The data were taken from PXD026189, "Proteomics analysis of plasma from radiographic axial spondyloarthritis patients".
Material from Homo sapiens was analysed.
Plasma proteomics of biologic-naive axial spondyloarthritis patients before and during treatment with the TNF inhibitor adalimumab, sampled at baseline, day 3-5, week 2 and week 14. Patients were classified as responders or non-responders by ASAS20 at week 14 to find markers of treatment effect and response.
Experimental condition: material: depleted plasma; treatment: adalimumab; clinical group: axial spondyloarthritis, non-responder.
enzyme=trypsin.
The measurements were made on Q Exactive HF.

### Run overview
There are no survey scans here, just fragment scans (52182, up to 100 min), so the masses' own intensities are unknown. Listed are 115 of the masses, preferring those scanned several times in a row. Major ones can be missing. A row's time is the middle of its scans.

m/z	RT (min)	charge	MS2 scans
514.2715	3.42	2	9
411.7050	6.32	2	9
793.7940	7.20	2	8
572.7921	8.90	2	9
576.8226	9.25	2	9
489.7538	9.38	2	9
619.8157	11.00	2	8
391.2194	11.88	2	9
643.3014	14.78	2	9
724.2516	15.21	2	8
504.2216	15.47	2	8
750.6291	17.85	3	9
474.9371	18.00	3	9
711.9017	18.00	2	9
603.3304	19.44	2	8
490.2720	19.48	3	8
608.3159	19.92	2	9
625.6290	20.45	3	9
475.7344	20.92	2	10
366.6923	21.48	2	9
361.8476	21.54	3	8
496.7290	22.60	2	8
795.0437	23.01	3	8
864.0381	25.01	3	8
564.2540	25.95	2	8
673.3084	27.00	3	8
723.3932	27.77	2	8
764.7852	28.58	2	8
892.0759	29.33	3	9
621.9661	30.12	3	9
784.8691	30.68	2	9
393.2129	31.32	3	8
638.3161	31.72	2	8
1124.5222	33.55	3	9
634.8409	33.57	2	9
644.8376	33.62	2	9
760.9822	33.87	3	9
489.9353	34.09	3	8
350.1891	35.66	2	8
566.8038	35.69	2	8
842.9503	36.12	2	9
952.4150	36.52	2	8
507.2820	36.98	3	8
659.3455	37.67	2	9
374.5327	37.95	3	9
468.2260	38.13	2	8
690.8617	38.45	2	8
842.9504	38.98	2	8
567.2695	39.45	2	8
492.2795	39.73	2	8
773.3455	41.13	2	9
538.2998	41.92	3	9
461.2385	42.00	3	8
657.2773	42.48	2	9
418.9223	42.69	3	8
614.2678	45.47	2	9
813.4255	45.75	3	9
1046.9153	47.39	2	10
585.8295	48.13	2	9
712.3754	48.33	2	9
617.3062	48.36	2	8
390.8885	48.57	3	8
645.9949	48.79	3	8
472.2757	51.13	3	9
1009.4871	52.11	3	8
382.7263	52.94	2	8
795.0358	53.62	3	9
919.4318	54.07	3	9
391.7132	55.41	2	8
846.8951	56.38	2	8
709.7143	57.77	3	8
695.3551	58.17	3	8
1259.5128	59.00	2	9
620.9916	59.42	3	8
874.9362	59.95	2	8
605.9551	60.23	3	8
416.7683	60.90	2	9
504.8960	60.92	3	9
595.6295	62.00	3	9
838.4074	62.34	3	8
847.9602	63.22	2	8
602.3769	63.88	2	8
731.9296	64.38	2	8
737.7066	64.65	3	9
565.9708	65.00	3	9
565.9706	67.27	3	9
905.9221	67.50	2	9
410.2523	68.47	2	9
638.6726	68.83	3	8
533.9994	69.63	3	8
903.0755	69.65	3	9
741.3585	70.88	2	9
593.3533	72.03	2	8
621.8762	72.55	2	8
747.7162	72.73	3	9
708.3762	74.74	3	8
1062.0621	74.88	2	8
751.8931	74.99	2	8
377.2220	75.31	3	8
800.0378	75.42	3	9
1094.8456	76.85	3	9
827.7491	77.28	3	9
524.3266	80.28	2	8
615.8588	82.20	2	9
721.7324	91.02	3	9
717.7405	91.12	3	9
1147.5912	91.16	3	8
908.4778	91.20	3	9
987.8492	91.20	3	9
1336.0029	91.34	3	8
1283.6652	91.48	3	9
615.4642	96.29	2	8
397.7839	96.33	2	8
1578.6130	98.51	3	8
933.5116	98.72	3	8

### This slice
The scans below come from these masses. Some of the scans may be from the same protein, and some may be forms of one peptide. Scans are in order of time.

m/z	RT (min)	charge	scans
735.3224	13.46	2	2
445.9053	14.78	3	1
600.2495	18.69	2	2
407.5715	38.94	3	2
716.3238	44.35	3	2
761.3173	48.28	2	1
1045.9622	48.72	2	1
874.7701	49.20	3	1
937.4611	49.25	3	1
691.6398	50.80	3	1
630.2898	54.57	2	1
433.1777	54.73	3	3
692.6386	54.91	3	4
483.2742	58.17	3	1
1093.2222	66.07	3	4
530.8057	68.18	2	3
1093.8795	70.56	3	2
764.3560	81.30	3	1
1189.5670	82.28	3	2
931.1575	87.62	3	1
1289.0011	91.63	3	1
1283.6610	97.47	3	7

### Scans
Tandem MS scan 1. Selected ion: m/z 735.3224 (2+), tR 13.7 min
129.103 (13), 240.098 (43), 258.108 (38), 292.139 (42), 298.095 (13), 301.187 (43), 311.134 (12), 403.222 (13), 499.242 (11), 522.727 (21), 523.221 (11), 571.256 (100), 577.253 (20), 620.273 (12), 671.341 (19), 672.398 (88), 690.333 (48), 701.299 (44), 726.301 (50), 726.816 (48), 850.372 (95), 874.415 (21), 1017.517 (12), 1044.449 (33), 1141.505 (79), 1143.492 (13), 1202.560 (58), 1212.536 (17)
Candidate: EQAPH(+57.02)C(+57.02)IC(+57.02)ANGR (probable, 90%)
Labelled peaks: 577.25 (y5), 690.33 (y6), 850.37 (y7), 1044.45 (y8), 522.73 (y8++), 1141.51 (y9), 571.26 (y9++), 1212.54 (y10), 258.11 (b2), 620.27 (b5), 240.10 (b2-H2O), 311.13 (b3-H2O), 726.82 (p-NH3++), 292.14 (int(PH(+57.02)))

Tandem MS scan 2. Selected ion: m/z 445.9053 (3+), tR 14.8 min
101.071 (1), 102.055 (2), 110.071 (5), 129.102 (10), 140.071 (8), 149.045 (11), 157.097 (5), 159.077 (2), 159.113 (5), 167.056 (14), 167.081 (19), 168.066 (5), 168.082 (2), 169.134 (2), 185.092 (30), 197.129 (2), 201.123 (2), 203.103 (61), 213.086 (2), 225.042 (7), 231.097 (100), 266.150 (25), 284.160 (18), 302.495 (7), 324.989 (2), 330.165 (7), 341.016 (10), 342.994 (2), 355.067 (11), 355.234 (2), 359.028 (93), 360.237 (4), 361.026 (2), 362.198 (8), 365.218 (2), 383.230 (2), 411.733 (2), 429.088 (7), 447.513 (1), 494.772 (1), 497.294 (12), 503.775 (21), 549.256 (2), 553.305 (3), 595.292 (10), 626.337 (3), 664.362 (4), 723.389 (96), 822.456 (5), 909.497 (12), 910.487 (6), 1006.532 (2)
Candidate: TEVPSVPEHGRK (confident, 99%)
Labelled peaks: 360.24 (y3), 497.29 (y4), 626.34 (y5), 723.39 (y6), 362.20 (y6++), 822.46 (y7), 411.73 (y7++), 909.50 (y8), 1006.53 (y9), 503.78 (y9++), 553.31 (y10++), 231.10 (b2), 330.17 (b3), 129.10 (y1-H2O), 494.77 (y9-H2O++), 213.09 (b2-H2O), 203.10 (a2), 157.10 (int(PS-CO)), 167.08 (int(PS-H2O)), 169.13 (int(VP-CO)), 185.09 (int(PS)), 197.13 (int(VP)), 266.15 (int(VPS-H2O)), 284.16 (int(VPS)), 383.23 (int(VPSV)), 102.06 (imm(E)), 110.07 (imm(H))

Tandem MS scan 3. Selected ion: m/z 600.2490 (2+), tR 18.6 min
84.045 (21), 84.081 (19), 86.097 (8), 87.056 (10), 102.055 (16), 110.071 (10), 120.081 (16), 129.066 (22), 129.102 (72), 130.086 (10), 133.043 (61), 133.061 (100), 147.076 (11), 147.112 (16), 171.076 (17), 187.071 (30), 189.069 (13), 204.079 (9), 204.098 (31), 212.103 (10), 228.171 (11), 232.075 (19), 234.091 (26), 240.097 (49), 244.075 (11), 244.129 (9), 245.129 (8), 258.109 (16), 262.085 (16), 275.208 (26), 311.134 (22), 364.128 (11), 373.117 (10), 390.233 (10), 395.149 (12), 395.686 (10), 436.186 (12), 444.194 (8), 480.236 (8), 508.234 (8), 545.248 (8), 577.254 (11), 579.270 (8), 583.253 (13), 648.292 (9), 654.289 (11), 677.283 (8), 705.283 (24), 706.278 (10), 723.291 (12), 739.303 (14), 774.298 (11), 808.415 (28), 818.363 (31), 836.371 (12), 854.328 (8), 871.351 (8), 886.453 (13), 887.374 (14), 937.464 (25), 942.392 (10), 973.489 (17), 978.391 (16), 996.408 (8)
Compared with scan 1, the neutral mass is about 270.15 Da lighter. The peaks in common include that scan's b2. Moved by the same mass, divided by the ion's charge: that scan's y8 to 774.30 (y6 here), y9 to 871.35 (y7 here), y9++ to 436.19 (y7++ here), y10 to 942.39 (y8 here).
Candidate: EQAPHC(+57.02)IC(+57.02)AN (confident, 99%)
Labelled peaks: 133.06 (y1), 204.10 (y2), 364.13 (y3), 774.30 (y6), 871.35 (y7), 436.19 (y7++), 942.39 (y8), 258.11 (b2), 723.29 (b6), 836.37 (b7), 996.41 (b8), 187.07 (y2-NH3), 854.33 (y7-NH3), 240.10 (b2-H2O), 311.13 (b3-H2O), 545.25 (b5-H2O), 705.28 (b6-H2O), 818.36 (b7-H2O), 978.39 (b8-H2O), 102.06 (a1), 204.08 (int(C(+57.02)A-CO)), 232.08 (int(C(+57.02)A)), 395.15 (int(PHC(+57.02))), 508.23 (int(PHC(+57.02)I)), 739.30 (int(PHC(+57.02)IC(+57.02)A)), 84.05 (imm(E-H2O)), 86.10 (imm(L/I)), 87.06 (imm(N)), 110.07 (imm(H)), 133.04 (imm(C(cam)))

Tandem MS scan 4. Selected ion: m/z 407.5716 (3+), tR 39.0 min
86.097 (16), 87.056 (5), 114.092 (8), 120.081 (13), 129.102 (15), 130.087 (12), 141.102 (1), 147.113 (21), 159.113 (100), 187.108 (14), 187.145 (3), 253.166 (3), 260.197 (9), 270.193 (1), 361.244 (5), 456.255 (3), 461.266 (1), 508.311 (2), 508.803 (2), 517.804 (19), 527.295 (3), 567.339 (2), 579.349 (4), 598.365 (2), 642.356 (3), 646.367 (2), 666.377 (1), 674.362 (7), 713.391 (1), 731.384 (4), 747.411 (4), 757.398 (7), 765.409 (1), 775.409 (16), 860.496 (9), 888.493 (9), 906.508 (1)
Candidate: SVIRGEAFTLK (confident, 99%)
Labelled peaks: 147.11 (y1), 260.20 (y2), 361.24 (y3), 508.31 (y4), 579.35 (y5), 765.41 (y7), 461.27 (y8++), 517.80 (y9++), 567.34 (y10++), 187.11 (b2), 642.36 (b6), 713.39 (b7), 129.10 (y1-H2O), 130.09 (y1-NH3), 747.41 (y7-H2O), 508.80 (y9-H2O++), 159.11 (a2), 270.19 (int(IR)), 456.26 (int(IRGE)), 86.10 (imm(L/I)), 120.08 (imm(F))

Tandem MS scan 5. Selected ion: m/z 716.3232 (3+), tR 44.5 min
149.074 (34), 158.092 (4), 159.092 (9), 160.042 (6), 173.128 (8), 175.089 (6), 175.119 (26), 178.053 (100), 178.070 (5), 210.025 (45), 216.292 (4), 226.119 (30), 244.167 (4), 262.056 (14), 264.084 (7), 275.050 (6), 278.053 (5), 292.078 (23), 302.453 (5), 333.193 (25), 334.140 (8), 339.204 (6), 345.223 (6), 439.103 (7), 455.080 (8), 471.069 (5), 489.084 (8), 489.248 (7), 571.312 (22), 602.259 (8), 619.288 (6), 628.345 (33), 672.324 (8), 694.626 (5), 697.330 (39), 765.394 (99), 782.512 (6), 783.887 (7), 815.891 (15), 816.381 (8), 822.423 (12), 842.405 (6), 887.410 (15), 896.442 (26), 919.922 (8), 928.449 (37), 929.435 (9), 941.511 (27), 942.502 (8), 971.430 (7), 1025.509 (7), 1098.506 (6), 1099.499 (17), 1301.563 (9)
Candidate: MC(+57.02)PQLQQYEM(+15.99)H(+57.02)GPEGLR (likely, 70%)
Labelled peaks: 175.12 (y1), 345.22 (y3), 571.31 (y5), 628.35 (y6), 822.42 (y7), 1098.51 (y9), 815.89 (y13++), 928.45 (y15++), 292.08 (b2), 158.09 (y1-NH3), 783.89 (y13-CH4SO++), 896.44 (y15-CH4SO++), 919.92 (y15-NH3++), 264.08 (a2), 339.20 (int(PQL))

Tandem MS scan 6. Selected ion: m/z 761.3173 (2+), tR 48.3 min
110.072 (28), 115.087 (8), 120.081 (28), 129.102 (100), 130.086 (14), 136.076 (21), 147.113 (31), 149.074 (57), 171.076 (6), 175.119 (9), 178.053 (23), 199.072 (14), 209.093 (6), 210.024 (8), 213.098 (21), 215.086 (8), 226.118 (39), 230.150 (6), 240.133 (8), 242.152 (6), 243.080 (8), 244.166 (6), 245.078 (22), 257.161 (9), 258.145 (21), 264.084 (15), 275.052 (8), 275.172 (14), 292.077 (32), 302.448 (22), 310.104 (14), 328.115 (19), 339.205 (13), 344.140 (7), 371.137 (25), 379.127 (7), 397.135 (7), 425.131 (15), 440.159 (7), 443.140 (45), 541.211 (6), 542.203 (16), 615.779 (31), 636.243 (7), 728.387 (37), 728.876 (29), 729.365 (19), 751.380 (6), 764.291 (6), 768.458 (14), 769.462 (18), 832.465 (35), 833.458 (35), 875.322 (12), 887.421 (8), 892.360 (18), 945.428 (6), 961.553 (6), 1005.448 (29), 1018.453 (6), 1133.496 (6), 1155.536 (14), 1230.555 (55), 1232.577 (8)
Candidate: MC(+57.02)PQLQQYEMHG (confident, 99%)
Labelled peaks: 213.10 (y2), 344.14 (y3), 636.24 (y5), 764.29 (y6), 892.36 (y7), 1005.45 (y8), 1133.50 (y9), 1230.56 (y10), 615.78 (y10++), 292.08 (b2), 875.32 (y7-NH3), 264.08 (a2), 339.21 (int(PQL)), 110.07 (imm(H)), 136.08 (imm(Y))

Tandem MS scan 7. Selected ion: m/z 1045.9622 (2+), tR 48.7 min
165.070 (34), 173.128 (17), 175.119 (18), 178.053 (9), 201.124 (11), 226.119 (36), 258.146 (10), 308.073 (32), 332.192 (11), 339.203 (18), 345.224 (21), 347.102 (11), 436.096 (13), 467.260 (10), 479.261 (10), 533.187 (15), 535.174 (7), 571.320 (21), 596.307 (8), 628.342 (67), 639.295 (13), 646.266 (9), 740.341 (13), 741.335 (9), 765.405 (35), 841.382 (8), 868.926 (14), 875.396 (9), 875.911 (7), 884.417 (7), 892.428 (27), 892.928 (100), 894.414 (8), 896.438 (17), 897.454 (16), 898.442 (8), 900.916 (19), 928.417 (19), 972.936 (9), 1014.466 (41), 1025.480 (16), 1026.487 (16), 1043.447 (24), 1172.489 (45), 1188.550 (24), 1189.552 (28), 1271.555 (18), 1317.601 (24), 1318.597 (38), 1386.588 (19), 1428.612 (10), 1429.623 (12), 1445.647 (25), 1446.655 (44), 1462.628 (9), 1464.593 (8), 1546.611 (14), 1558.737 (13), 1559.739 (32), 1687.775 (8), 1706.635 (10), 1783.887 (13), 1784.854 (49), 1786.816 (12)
Candidate: M(+15.99)C(+57.02)PQLQQ(+0.98)YEMHGPEGLR (probable, 95%)
Labelled peaks: 175.12 (y1), 345.22 (y3), 571.32 (y5), 628.34 (y6), 765.41 (y7), 896.44 (y8), 1025.48 (y9), 1188.55 (y10), 1317.60 (y11), 1445.65 (y12), 1558.74 (y13), 892.43 (y15++), 308.07 (b2), 533.19 (b4), 646.27 (b5), 1428.61 (y12-NH3), 339.20 (int(PQL)), 467.26 (int(PQLQ)), 596.31 (int(PQLQQ(+0.98))), 1026.49 (y9 iso1), 1189.55 (y10 iso1), 1318.60 (y11 iso1), 1429.62 (y12-NH3 iso1)

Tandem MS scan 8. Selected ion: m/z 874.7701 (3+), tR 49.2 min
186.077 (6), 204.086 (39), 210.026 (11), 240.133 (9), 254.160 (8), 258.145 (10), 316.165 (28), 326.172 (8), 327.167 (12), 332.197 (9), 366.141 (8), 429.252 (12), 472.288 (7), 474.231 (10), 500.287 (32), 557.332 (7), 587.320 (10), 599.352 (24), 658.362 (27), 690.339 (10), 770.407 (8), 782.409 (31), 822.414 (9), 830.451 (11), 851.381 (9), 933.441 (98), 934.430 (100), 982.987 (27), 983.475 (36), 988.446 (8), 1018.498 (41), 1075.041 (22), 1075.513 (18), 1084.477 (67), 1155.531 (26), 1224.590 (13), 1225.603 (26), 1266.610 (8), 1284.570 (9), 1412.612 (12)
Candidate: ASPAFLAVPVEKEQAPHC(+57.02)IC(+57.02)ANGR (probable, 90%)
Labelled peaks: 690.34 (y6), 1084.48 (y9), 1155.53 (y10), 1412.61 (y12), 933.44 (y16++), 982.99 (y17++), 1018.50 (y18++), 1075.04 (y19++), 327.17 (b4), 474.23 (b5), 587.32 (b6), 658.36 (b7), 1224.59 (b23++), 240.13 (int(EK-H2O)), 258.15 (int(EK)), 316.17 (int(PAF)), 326.17 (int(PVE)), 332.20 (int(AFL)), 429.25 (int(PAFL)), 500.29 (int(PAFLA)), 599.35 (int(PAFLAV))

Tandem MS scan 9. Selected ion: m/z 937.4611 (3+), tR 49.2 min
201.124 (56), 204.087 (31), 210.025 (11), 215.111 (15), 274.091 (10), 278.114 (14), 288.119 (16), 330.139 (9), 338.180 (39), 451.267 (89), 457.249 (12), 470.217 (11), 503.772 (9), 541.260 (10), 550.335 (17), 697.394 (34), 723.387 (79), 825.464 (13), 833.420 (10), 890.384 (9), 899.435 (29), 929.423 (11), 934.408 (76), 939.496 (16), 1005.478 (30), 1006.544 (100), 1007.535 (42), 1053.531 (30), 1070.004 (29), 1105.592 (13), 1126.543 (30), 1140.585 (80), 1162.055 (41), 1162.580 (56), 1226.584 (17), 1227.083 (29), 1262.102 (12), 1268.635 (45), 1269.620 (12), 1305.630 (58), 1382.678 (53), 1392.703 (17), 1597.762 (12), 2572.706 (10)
Relative to scan 2, the neutral mass is about 1474.67 Da heavier. Recurring here: scan 2's y6, y9 and y9++.
Candidate: TVSAEALESQELC(+57.02)GTEVPSVPEHGRK (probable, 90%)
Labelled peaks: 723.39 (y6), 1006.54 (y9), 503.77 (y9++), 1105.59 (y10), 1392.70 (y13), 833.42 (y15++), 1005.48 (y18++), 1070.00 (y19++), 1126.54 (y20++), 1162.06 (y21++), 1226.58 (y22++), 1262.10 (y23++), 1305.63 (y24++), 201.12 (b2), 470.22 (b5-H2O), 541.26 (b6-H2O), 288.12 (int(SAE)), 1227.08 (y22++ iso1)

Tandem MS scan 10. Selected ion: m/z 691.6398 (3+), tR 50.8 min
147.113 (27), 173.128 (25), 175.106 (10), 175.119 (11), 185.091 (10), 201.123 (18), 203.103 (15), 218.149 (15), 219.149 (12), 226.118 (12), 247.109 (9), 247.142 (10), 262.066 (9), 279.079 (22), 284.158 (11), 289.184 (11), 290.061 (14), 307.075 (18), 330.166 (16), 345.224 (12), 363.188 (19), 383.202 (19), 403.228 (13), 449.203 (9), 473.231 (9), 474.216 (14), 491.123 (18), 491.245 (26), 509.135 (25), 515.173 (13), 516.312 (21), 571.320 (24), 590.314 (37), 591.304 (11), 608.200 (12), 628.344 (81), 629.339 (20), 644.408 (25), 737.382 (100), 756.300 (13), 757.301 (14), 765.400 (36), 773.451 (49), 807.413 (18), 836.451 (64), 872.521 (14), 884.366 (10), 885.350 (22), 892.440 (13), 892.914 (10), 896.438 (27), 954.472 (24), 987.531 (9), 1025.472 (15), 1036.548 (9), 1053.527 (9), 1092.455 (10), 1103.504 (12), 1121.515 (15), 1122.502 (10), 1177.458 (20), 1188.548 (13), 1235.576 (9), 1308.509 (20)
Candidate: M(+15.99)C(+57.02)PQLQ(-17.03)QYEMHGPEGLR (possible, 45%) or M(+15.99)C(+57.02)PQ(-17.03)LQQYEMHGPEGLR (unlikely, 20%) or M(+15.99)C(+57.02)PQLQQ(-17.03)YEMHGPEGLR (unlikely, 10%)
Positional isomers that this scan does not fully resolve.
Labelled peaks, assuming the first: 175.12 (y1), 345.22 (y3), 571.32 (y5), 628.34 (y6), 765.40 (y7), 383.20 (y7++), 896.44 (y8), 1025.47 (y9), 1188.55 (y10), 757.30 (b6), 885.35 (b7), 1177.46 (b9), 1308.51 (b10), 290.06 (b2-H2O), 515.17 (b4-H2O)

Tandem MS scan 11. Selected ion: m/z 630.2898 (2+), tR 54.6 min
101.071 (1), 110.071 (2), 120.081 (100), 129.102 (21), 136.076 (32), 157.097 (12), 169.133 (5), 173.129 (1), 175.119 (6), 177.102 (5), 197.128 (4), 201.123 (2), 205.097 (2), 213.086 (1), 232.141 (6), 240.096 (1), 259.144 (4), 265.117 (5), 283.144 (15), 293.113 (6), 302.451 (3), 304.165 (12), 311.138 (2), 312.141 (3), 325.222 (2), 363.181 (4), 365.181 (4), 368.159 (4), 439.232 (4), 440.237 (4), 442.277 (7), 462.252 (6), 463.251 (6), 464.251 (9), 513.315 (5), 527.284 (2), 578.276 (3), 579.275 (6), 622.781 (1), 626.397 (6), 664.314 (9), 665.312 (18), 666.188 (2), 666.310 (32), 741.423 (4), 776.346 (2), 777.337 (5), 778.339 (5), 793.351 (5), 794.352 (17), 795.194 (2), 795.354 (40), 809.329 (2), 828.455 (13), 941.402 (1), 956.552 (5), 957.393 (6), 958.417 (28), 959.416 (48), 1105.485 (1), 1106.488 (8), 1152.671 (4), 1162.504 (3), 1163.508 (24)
Candidate: VGFYESDVMGR (confident, 99%)
Labelled peaks: 175.12 (y1), 232.14 (y2), 363.18 (y3), 462.25 (y4), 664.31 (y6), 793.35 (y7), 157.10 (b2), 304.17 (b3), 129.10 (a2), 368.16 (int(GFY)), 120.08 (imm(F)), 136.08 (imm(Y))

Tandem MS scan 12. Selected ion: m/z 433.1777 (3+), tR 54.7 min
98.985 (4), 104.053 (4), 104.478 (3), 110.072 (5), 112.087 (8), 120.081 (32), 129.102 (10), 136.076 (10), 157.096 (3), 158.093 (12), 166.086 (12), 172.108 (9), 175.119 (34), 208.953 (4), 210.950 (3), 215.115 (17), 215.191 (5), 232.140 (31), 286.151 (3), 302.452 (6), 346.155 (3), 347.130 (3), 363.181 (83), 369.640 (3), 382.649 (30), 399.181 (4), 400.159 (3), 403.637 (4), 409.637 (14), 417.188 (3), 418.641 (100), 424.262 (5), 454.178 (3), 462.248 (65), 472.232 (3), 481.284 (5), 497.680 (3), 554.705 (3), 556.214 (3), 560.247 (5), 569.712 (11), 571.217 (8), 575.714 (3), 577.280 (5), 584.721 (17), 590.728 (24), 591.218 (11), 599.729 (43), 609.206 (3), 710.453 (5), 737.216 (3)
Relative to scan 11, this peptide measures about 37.95 Da heavier. Recurring here: that scan's b2, y1, y2, y3 and y4.
Candidate: VGFYESDVMGR with a calcium ion in place of two protons (+37.947 Da) (unlocalised) (probable, 90%)
Labelled peaks: 175.12 (y1), 232.14 (y2), 363.18 (y3), 462.25 (y4), 577.28 (y5), 497.68 (y8++), 571.22 (y9++), 599.73 (y10++), 157.10 (b2), 158.09 (y1-NH3), 215.12 (y2-NH3), 346.16 (y3-NH3), 560.25 (y5-NH3), 590.73 (y10-H2O++), 591.22 (y10-NH3++), 286.15 (b3-H2O), 129.10 (a2), 104.05 (imm(M)), 112.09 (imm(R-NH3)), 120.08 (imm(F)), 136.08 (imm(Y))

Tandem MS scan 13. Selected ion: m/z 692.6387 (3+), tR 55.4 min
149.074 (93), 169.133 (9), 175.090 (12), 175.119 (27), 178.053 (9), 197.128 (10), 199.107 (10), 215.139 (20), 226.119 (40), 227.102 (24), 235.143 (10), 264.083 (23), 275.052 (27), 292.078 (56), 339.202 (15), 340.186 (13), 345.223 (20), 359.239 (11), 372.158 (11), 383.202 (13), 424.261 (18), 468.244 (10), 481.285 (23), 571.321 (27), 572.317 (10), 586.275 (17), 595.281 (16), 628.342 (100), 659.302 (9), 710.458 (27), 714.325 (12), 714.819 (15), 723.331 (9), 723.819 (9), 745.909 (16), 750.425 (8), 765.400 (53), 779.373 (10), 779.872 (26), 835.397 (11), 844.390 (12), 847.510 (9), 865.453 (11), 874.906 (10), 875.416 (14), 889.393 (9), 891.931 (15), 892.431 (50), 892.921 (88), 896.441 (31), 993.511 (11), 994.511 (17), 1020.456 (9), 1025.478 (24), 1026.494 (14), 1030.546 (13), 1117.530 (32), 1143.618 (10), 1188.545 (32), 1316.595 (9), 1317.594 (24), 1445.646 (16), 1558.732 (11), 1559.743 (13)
Compared with scan 7, the neutral mass is about 15.02 Da lighter. Recurring here: that scan's y6, y7, y8, y9, y10, y11, y12 and y13.
Candidate: MC(+57.02)PQ(+0.98)LQQ(+0.98)YEMHGPEGLR (probable, 90%) or MC(+57.02)PQ(+0.98)LQ(+0.98)QYEMHGPEGLR (unlikely, 5%)
Positional isomers that this scan does not fully resolve.
Labelled peaks, assuming the first: 175.12 (y1), 345.22 (y3), 571.32 (y5), 628.34 (y6), 765.40 (y7), 383.20 (y7++), 896.44 (y8), 1025.48 (y9), 1188.55 (y10), 1317.59 (y11), 659.30 (y11++), 1445.65 (y12), 723.33 (y12++), 1558.73 (y13), 779.87 (y13++), 844.39 (y14++), 892.92 (y15++), 292.08 (b2), 714.33 (y12-H2O++), 714.82 (y12-NH3++), 835.40 (y14-H2O++), 264.08 (a2), 199.11 (int(PQ(+0.98)-CO)), 227.10 (int(PQ(+0.98))), 340.19 (int(PQ(+0.98)L)), 468.24 (int(PQ(+0.98)LQ)), 1559.74 (y13 iso1)

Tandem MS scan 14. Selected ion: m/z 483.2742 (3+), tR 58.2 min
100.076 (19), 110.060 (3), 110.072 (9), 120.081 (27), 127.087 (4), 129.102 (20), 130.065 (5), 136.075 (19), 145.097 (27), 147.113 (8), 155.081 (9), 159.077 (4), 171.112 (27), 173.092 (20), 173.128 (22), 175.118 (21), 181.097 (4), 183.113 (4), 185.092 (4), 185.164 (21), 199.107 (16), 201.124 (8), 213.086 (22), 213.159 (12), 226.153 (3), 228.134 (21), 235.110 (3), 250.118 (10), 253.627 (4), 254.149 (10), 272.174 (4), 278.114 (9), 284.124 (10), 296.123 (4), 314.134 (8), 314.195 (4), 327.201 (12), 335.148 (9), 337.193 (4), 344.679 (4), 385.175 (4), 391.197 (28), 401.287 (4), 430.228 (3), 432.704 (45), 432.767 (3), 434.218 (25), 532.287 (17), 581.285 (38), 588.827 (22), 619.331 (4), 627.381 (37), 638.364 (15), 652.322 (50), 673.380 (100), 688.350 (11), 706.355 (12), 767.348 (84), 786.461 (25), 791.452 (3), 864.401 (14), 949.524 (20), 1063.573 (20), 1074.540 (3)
Candidate: ATVLNYLPKC(+57.02)IR (confident, 99%)
Labelled peaks: 175.12 (y1), 673.38 (y5), 337.19 (y5++), 786.46 (y6), 949.52 (y7), 1063.57 (y8), 532.29 (y8++), 588.83 (y9++), 638.36 (y10++), 173.09 (b2), 155.08 (b2-H2O), 254.15 (b3-H2O), 145.10 (a2), 327.20 (int(VLN)), 391.20 (int(LNY)), 136.08 (imm(Y))

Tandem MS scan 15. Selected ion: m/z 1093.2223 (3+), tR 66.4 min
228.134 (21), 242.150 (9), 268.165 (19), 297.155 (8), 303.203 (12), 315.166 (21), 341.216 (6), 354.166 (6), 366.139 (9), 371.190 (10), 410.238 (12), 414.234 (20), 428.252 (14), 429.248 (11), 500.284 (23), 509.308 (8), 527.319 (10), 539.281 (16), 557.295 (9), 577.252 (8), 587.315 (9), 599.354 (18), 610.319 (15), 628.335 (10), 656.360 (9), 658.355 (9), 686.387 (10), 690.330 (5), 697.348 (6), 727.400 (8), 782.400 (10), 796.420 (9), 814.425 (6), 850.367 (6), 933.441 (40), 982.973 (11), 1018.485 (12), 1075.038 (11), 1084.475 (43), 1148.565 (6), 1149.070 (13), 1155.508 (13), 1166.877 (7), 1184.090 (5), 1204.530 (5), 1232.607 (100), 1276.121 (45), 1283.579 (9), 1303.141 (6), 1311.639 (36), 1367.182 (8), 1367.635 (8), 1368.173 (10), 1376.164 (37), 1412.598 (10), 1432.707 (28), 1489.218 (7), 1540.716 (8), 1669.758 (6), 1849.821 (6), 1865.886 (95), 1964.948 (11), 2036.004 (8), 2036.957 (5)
Relative to scan 8, the neutral mass is about 655.36 Da heavier. Recurring here: that scan's y6, y9, y10, y12, y16++, y17++, y18++ and y19++.
Candidate: VSVQLEASPAFLAVPVEKEQAPHC(+57.02)IC(+57.02)ANGR (confident, 99%)
Labelled peaks: 577.25 (y5), 690.33 (y6), 850.37 (y7), 1084.48 (y9), 1155.51 (y10), 1283.58 (y11), 1412.60 (y12), 1540.72 (y13), 1669.76 (y14), 1865.89 (y16), 933.44 (y16++), 1964.95 (y17), 982.97 (y17++), 2036.00 (y18), 1018.49 (y18++), 1075.04 (y19++), 1148.57 (y20++), 1184.09 (y21++), 1232.61 (y22++), 1276.12 (y23++), 1311.64 (y24++), 1376.16 (y25++), 1432.71 (y26++), 414.23 (b4), 527.32 (b5), 656.36 (b6), 727.40 (b7), 814.43 (b8), 1303.14 (y24-NH3++), 1367.18 (y25-H2O++), 1367.64 (y25-NH3++), 268.17 (b3-H2O), 509.31 (b5-H2O), 796.42 (b8-H2O), 228.13 (int(VQ)), 242.15 (int(QL)), 297.16 (int(QAP)), 315.17 (int(SVQ)), 341.22 (int(VQL)), 371.19 (int(QLE)), 428.25 (int(SVQL)), 429.25 (int(PAFL)), 500.28 (int(PAFLA)), 599.35 (int(PAFLAV)), 1149.07 (y20++ iso1)

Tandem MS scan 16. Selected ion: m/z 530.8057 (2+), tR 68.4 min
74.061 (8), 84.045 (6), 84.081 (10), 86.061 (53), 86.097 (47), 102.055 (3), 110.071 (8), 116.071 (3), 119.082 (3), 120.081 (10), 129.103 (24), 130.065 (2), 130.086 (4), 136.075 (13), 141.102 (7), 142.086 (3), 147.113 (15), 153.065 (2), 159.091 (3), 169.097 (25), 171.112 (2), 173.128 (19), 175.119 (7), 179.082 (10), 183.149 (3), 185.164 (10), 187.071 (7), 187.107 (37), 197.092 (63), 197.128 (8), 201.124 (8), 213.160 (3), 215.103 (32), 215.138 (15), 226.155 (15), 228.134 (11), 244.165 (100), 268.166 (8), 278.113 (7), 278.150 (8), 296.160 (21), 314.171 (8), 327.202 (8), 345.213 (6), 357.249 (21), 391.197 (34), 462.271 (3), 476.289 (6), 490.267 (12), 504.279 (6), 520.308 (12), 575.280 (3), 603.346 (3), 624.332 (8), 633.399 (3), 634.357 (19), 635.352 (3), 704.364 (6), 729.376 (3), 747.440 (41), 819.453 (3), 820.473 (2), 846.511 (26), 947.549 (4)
Candidate: (+42.01)-ATVLNYLPK (probable, 85%)
Labelled peaks: 147.11 (y1), 244.17 (y2), 357.25 (y3), 520.31 (y4), 634.36 (y5), 747.44 (y6), 846.51 (y7), 947.55 (y8), 215.10 (b2), 314.17 (b3), 704.36 (b6), 129.10 (y1-H2O), 130.09 (y1-NH3), 226.16 (y2-H2O), 197.09 (b2-H2O), 296.16 (b3-H2O), 86.06 (a1), 187.11 (a2), 173.13 (int(TV-CO)), 185.16 (int(VL-CO)), 201.12 (int(TV)), 213.16 (int(VL)), 228.13 (int(LN)), 278.11 (int(NY)), 327.20 (int(VLN)), 391.20 (int(LNY)), 490.27 (int(VLNY)), 504.28 (int(LNYL)), 74.06 (imm(T)), 84.08 (imm(K-NH3)), 86.10 (imm(L/I)), 136.08 (imm(Y))

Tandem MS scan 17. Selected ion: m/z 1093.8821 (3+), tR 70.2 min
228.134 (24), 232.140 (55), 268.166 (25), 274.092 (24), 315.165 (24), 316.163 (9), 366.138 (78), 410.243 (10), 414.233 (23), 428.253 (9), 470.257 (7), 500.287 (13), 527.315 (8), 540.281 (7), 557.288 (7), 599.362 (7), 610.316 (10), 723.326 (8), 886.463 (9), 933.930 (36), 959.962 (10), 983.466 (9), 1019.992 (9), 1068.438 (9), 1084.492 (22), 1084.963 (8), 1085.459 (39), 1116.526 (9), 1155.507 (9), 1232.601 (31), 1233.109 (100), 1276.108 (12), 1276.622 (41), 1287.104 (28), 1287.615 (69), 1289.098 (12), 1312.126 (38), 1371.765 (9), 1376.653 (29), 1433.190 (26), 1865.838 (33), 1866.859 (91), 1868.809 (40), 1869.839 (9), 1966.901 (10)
Candidate: VSVQLEASPAFLAVPVEKEQ(+0.98)APHC(+57.02)IC(+57.02)ANGR as its M+1 isotope (probable, 90%)
Labelled peaks: 232.14 (y2), 1084.49 (y9), 1155.51 (y10), 1866.86 (y16), 933.93 (y16++), 983.47 (y17++), 1233.11 (y22++), 1276.62 (y23++), 1312.13 (y24++), 1376.65 (y25++), 1433.19 (y26++), 414.23 (b4), 527.32 (b5), 268.17 (b3-H2O), 228.13 (int(VQ)), 315.17 (int(SVQ)), 316.16 (int(PAF)), 470.26 (int(VQLE)), 500.29 (int(PAFLA))

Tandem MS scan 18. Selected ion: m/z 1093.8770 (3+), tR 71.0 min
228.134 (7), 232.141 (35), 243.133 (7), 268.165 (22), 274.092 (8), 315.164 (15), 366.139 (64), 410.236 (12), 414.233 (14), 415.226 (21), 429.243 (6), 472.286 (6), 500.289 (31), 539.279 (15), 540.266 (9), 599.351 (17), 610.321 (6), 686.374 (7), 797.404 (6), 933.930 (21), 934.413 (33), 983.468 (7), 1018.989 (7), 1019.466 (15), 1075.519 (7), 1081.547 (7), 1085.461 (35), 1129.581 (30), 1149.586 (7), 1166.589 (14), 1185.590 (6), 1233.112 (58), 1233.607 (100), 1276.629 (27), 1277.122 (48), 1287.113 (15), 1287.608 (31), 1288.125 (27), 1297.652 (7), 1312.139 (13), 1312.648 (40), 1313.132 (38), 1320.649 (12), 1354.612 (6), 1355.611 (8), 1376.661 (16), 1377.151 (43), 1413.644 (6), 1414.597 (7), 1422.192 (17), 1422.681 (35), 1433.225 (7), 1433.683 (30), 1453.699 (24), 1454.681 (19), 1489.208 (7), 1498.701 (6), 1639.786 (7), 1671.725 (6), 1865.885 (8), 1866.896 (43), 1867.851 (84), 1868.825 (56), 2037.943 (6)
Against scan 15, the neutral mass is about 1.96 Da heavier. Shared peaks include that scan's b4. Moved by the same mass, divided by the ion's charge: scan 15's y14 to 1671.73, y16 to 1867.85, y16++ to 934.41, y18 to 2037.94, y18++ to 1019.47.
Candidate: VSVQLEASPAFLAVPVEKEQ(+0.98)APHC(+57.02)IC(+57.02)AN(+0.98)GR (likely, 80%)
Labelled peaks: 232.14 (y2), 1085.46 (y9), 1414.60 (y12), 1671.73 (y14), 1867.85 (y16), 934.41 (y16++), 2037.94 (y18), 1019.47 (y18++), 1233.61 (y22++), 1277.12 (y23++), 1312.65 (y24++), 1377.15 (y25++), 1433.68 (y26++), 414.23 (b4), 1129.58 (b11), 1489.21 (y27-NH3++), 268.17 (b3-H2O), 797.40 (b8-NH3), 1422.68 (b26-H2O++), 228.13 (int(VQ)), 243.13 (int(LE)), 315.16 (int(SVQ)), 500.29 (int(PAFLA)), 599.35 (int(PAFLAV))

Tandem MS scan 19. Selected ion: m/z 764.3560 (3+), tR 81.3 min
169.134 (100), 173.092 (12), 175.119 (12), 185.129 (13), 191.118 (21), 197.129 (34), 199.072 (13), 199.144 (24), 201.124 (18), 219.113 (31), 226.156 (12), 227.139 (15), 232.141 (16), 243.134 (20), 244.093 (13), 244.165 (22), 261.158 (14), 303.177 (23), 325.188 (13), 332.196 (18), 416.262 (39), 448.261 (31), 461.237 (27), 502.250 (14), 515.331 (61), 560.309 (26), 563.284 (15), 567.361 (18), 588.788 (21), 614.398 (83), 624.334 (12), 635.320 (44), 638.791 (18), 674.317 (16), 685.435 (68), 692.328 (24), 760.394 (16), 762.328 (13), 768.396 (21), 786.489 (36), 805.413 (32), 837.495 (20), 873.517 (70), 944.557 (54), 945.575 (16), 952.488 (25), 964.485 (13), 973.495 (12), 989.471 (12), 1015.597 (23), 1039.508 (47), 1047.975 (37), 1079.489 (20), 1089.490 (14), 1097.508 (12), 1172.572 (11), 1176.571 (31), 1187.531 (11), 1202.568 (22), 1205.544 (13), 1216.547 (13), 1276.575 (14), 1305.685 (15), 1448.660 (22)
Candidate: PVSSTNEKDMYSFLEDMGLK (confident, 99%)
Labelled peaks: 448.26 (y4), 563.28 (y5), 692.33 (y6), 805.41 (y7), 952.49 (y8), 1039.51 (y9), 1202.57 (y10), 1448.66 (y12), 1047.98 (y18++), 1097.51 (y19++), 197.13 (b2), 1089.49 (b10), 674.32 (y6-H2O), 169.13 (a2)

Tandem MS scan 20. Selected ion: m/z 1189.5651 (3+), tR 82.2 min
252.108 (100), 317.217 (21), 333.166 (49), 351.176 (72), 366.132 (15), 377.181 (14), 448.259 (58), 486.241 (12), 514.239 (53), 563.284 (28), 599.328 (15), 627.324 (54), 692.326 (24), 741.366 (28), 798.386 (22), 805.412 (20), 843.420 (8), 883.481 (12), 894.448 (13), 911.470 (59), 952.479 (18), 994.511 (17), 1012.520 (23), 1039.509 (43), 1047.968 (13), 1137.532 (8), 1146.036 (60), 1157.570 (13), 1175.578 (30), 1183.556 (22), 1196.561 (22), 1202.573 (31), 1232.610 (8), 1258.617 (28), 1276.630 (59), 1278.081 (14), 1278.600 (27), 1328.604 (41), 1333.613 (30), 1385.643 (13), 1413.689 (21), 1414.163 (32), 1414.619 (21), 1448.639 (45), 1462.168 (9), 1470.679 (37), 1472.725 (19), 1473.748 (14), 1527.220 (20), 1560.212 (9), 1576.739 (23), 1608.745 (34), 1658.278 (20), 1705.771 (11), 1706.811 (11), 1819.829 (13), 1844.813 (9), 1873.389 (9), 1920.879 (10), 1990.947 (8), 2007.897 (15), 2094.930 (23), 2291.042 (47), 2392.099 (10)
Relative to scan 19, this peptide measures about 1275.63 Da heavier. The peaks in common include that scan's y5, y6, y7, y8, y9, y10, y12 and y18++.
Candidate: HNVYINGITYTPVSSTNEKDMYSFLEDMGLK (confident, 99%)
Labelled peaks: 317.22 (y3), 448.26 (y4), 563.28 (y5), 692.33 (y6), 805.41 (y7), 952.48 (y8), 1039.51 (y9), 1202.57 (y10), 1333.61 (y11), 1448.64 (y12), 1576.74 (y13), 1705.77 (y14), 1819.83 (y15), 1920.88 (y16), 2007.90 (y17), 2094.93 (y18), 1047.97 (y18++), 2291.04 (y20), 1146.04 (y20++), 2392.10 (y21), 1196.56 (y21++), 1278.08 (y22++), 1328.60 (y23++), 1470.68 (y26++), 1527.22 (y27++), 1608.75 (y28++), 1658.28 (y29++), 252.11 (b2), 351.18 (b3), 514.24 (b4), 627.32 (b5), 741.37 (b6), 798.39 (b7), 911.47 (b8), 1012.52 (b9), 1175.58 (b10), 1276.63 (b11), 1990.95 (b18), 1560.21 (b27++), 1462.17 (y26-NH3++), 1706.81 (y30-NH3++), 333.17 (b3-H2O), 894.45 (b8-NH3), 994.51 (b9-H2O), 1157.57 (b10-H2O), 1258.62 (b11-H2O), 486.24 (a4), 599.33 (a5), 883.48 (a8), 1183.56 (p-H2O+++), 377.18 (int(NVY))

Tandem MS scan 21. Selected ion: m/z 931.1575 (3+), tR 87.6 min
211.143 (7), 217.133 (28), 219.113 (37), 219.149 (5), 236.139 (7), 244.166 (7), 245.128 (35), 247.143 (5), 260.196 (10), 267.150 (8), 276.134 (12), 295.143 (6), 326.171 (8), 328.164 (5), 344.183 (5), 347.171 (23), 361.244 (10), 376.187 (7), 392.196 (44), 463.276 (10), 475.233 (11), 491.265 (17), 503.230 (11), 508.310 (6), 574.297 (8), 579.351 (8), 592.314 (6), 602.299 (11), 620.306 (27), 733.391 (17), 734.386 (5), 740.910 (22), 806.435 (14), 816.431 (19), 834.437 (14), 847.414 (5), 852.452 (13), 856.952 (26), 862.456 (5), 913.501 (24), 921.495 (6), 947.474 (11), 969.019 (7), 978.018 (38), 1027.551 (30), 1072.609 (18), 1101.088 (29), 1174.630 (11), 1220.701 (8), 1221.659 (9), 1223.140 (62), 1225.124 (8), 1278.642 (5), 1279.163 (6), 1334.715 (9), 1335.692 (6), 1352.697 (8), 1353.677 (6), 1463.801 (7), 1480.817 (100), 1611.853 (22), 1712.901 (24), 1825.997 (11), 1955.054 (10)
Against scan 4, this peptide measures about 1570.76 Da heavier. Recurring here: that scan's y2, y3, y4 and y5.
Candidate: AFQPFFVELTMPYSVIRGEAFTLK (confident, 99%)
Labelled peaks: 260.20 (y2), 361.24 (y3), 508.31 (y4), 579.35 (y5), 1220.70 (y11), 1480.82 (y13), 740.91 (y13++), 1611.85 (y14), 806.44 (y14++), 1712.90 (y15), 856.95 (y15++), 1826.00 (y16), 913.50 (y16++), 1955.05 (y17), 978.02 (y17++), 1027.55 (y18++), 1101.09 (y19++), 1174.63 (y20++), 1223.14 (y21++), 219.11 (b2), 347.17 (b3), 1463.80 (y13-NH3), 969.02 (y17-H2O++), 217.13 (int(PF-CO)), 219.15 (int(FV-CO)), 245.13 (int(PF)), 247.14 (int(FV)), 267.15 (int(FF-CO)), 276.13 (int(FQ)), 295.14 (int(FF)), 326.17 (int(ELT-H2O)), 344.18 (int(ELT)), 376.19 (int(FVE)), 392.20 (int(PFF)), 491.27 (int(PFFV)), 620.31 (int(PFFVE)), 733.39 (int(PFFVEL))

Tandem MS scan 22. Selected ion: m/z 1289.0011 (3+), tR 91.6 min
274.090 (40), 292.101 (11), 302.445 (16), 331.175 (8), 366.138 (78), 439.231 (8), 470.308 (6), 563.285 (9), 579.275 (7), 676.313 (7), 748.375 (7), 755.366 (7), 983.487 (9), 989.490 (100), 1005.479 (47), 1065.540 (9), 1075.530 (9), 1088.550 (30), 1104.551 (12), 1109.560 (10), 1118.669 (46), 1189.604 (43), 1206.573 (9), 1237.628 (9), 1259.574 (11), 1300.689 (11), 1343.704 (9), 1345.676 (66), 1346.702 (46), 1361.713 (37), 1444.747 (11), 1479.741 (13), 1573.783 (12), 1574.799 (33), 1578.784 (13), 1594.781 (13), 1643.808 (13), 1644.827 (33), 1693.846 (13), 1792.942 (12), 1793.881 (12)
Candidate: unassigned

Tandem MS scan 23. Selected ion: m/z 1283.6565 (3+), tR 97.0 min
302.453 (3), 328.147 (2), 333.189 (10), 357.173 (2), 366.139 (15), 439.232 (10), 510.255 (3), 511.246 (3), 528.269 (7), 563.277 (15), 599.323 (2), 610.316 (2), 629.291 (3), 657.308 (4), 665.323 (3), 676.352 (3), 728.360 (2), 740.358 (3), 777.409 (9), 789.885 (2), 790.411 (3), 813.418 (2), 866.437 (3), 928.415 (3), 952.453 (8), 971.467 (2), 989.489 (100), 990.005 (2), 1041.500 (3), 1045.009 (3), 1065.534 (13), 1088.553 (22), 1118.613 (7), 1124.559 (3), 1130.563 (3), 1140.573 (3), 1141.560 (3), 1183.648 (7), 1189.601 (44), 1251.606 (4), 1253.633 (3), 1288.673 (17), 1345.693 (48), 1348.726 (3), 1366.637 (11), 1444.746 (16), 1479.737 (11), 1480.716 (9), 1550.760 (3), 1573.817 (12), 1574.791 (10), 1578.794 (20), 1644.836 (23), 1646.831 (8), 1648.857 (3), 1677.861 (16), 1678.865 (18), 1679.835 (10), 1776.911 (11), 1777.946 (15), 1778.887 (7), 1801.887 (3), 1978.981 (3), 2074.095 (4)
Candidate: KYFPETWIWDLVVVNSAGVAEVGVTVPDTITEWK (probable, 90%)
Labelled peaks: 333.19 (y2), 563.28 (y4), 676.35 (y5), 777.41 (y6), 989.49 (y8), 1088.55 (y9), 1189.60 (y10), 1288.67 (y11), 1345.69 (y12), 1444.75 (y13), 1573.82 (y14), 1644.84 (y15), 439.23 (b3), 665.32 (b5), 952.45 (b7), 1065.53 (b8), 1251.61 (b9), 1366.64 (b10), 1479.74 (b11), 740.36 (b11++), 1578.79 (b12), 789.89 (b12++), 1677.86 (b13), 1776.91 (b14), 971.47 (y8-H2O), 1045.01 (b18-NH3++), 328.15 (int(PET)), 357.17 (int(GVAE)), 657.31 (int(PDTITE)), 1678.87 (b13 iso1)

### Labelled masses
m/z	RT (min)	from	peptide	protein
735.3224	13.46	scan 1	EQAPH(+57.02)C(+57.02)IC(+57.02)ANGR	A2M
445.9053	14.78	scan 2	TEVPSVPEHGRK	A2M
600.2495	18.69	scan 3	EQAPHC(+57.02)IC(+57.02)AN	A2M
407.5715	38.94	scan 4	SVIRGEAFTLK	A2M
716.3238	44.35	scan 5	MC(+57.02)PQLQQYEM(+15.99)H(+57.02)GPEGLR (uncertain)	A2M, if the peptide is right
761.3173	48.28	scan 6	MC(+57.02)PQLQQYEMHG	A2M
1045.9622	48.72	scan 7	M(+15.99)C(+57.02)PQLQQ(+0.98)YEMHGPEGLR	A2M
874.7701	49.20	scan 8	ASPAFLAVPVEKEQAPHC(+57.02)IC(+57.02)ANGR	A2M
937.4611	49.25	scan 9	TVSAEALESQELC(+57.02)GTEVPSVPEHGRK	A2M
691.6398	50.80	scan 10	M(+15.99)C(+57.02)PQLQ(-17.03)QYEMHGPEGLR (only a guess)	A2M, if the peptide is right
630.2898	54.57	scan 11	VGFYESDVMGR	A2M
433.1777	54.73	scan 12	VGFYESDVMGR plus a calcium ion in place of two protons (+37.947 Da), site not determined	A2M
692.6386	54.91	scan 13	MC(+57.02)PQ(+0.98)LQQ(+0.98)YEMHGPEGLR (site uncertain)	A2M
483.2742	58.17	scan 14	ATVLNYLPKC(+57.02)IR	A2M (or a close relative)
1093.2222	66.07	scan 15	VSVQLEASPAFLAVPVEKEQAPHC(+57.02)IC(+57.02)ANGR	A2M
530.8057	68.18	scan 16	(+42.01)-ATVLNYLPK	A2M (or a close relative)
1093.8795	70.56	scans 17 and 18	VSVQLEASPAFLAVPVEKEQ(+0.98)APHC(+57.02)IC(+57.02)ANGR as its M+1 isotope	A2M
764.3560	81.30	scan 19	PVSSTNEKDMYSFLEDMGLK	A2M
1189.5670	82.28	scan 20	HNVYINGITYTPVSSTNEKDMYSFLEDMGLK	A2M
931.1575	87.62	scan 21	AFQPFFVELTMPYSVIRGEAFTLK	A2M
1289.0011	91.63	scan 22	no label	-
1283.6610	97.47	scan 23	KYFPETWIWDLVVVNSAGVAEVGVTVPDTITEWK	A2M

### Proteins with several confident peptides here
- Scans 1, 2, 3, 4, 6, 7, 8, 9, 11, 12, 13, 14, 15, 16, 17, 19, 20, 21 and 23: 16 peptides of Alpha-2-macroglobulin (A2M, P01023). These scans cover residues 646-676, 688-715, 733-766, 788-853 and 871-896 of its 1474 residues. 2 of the peptides could also come from a close relative. Scans 5, 10 and 18 may belong here too.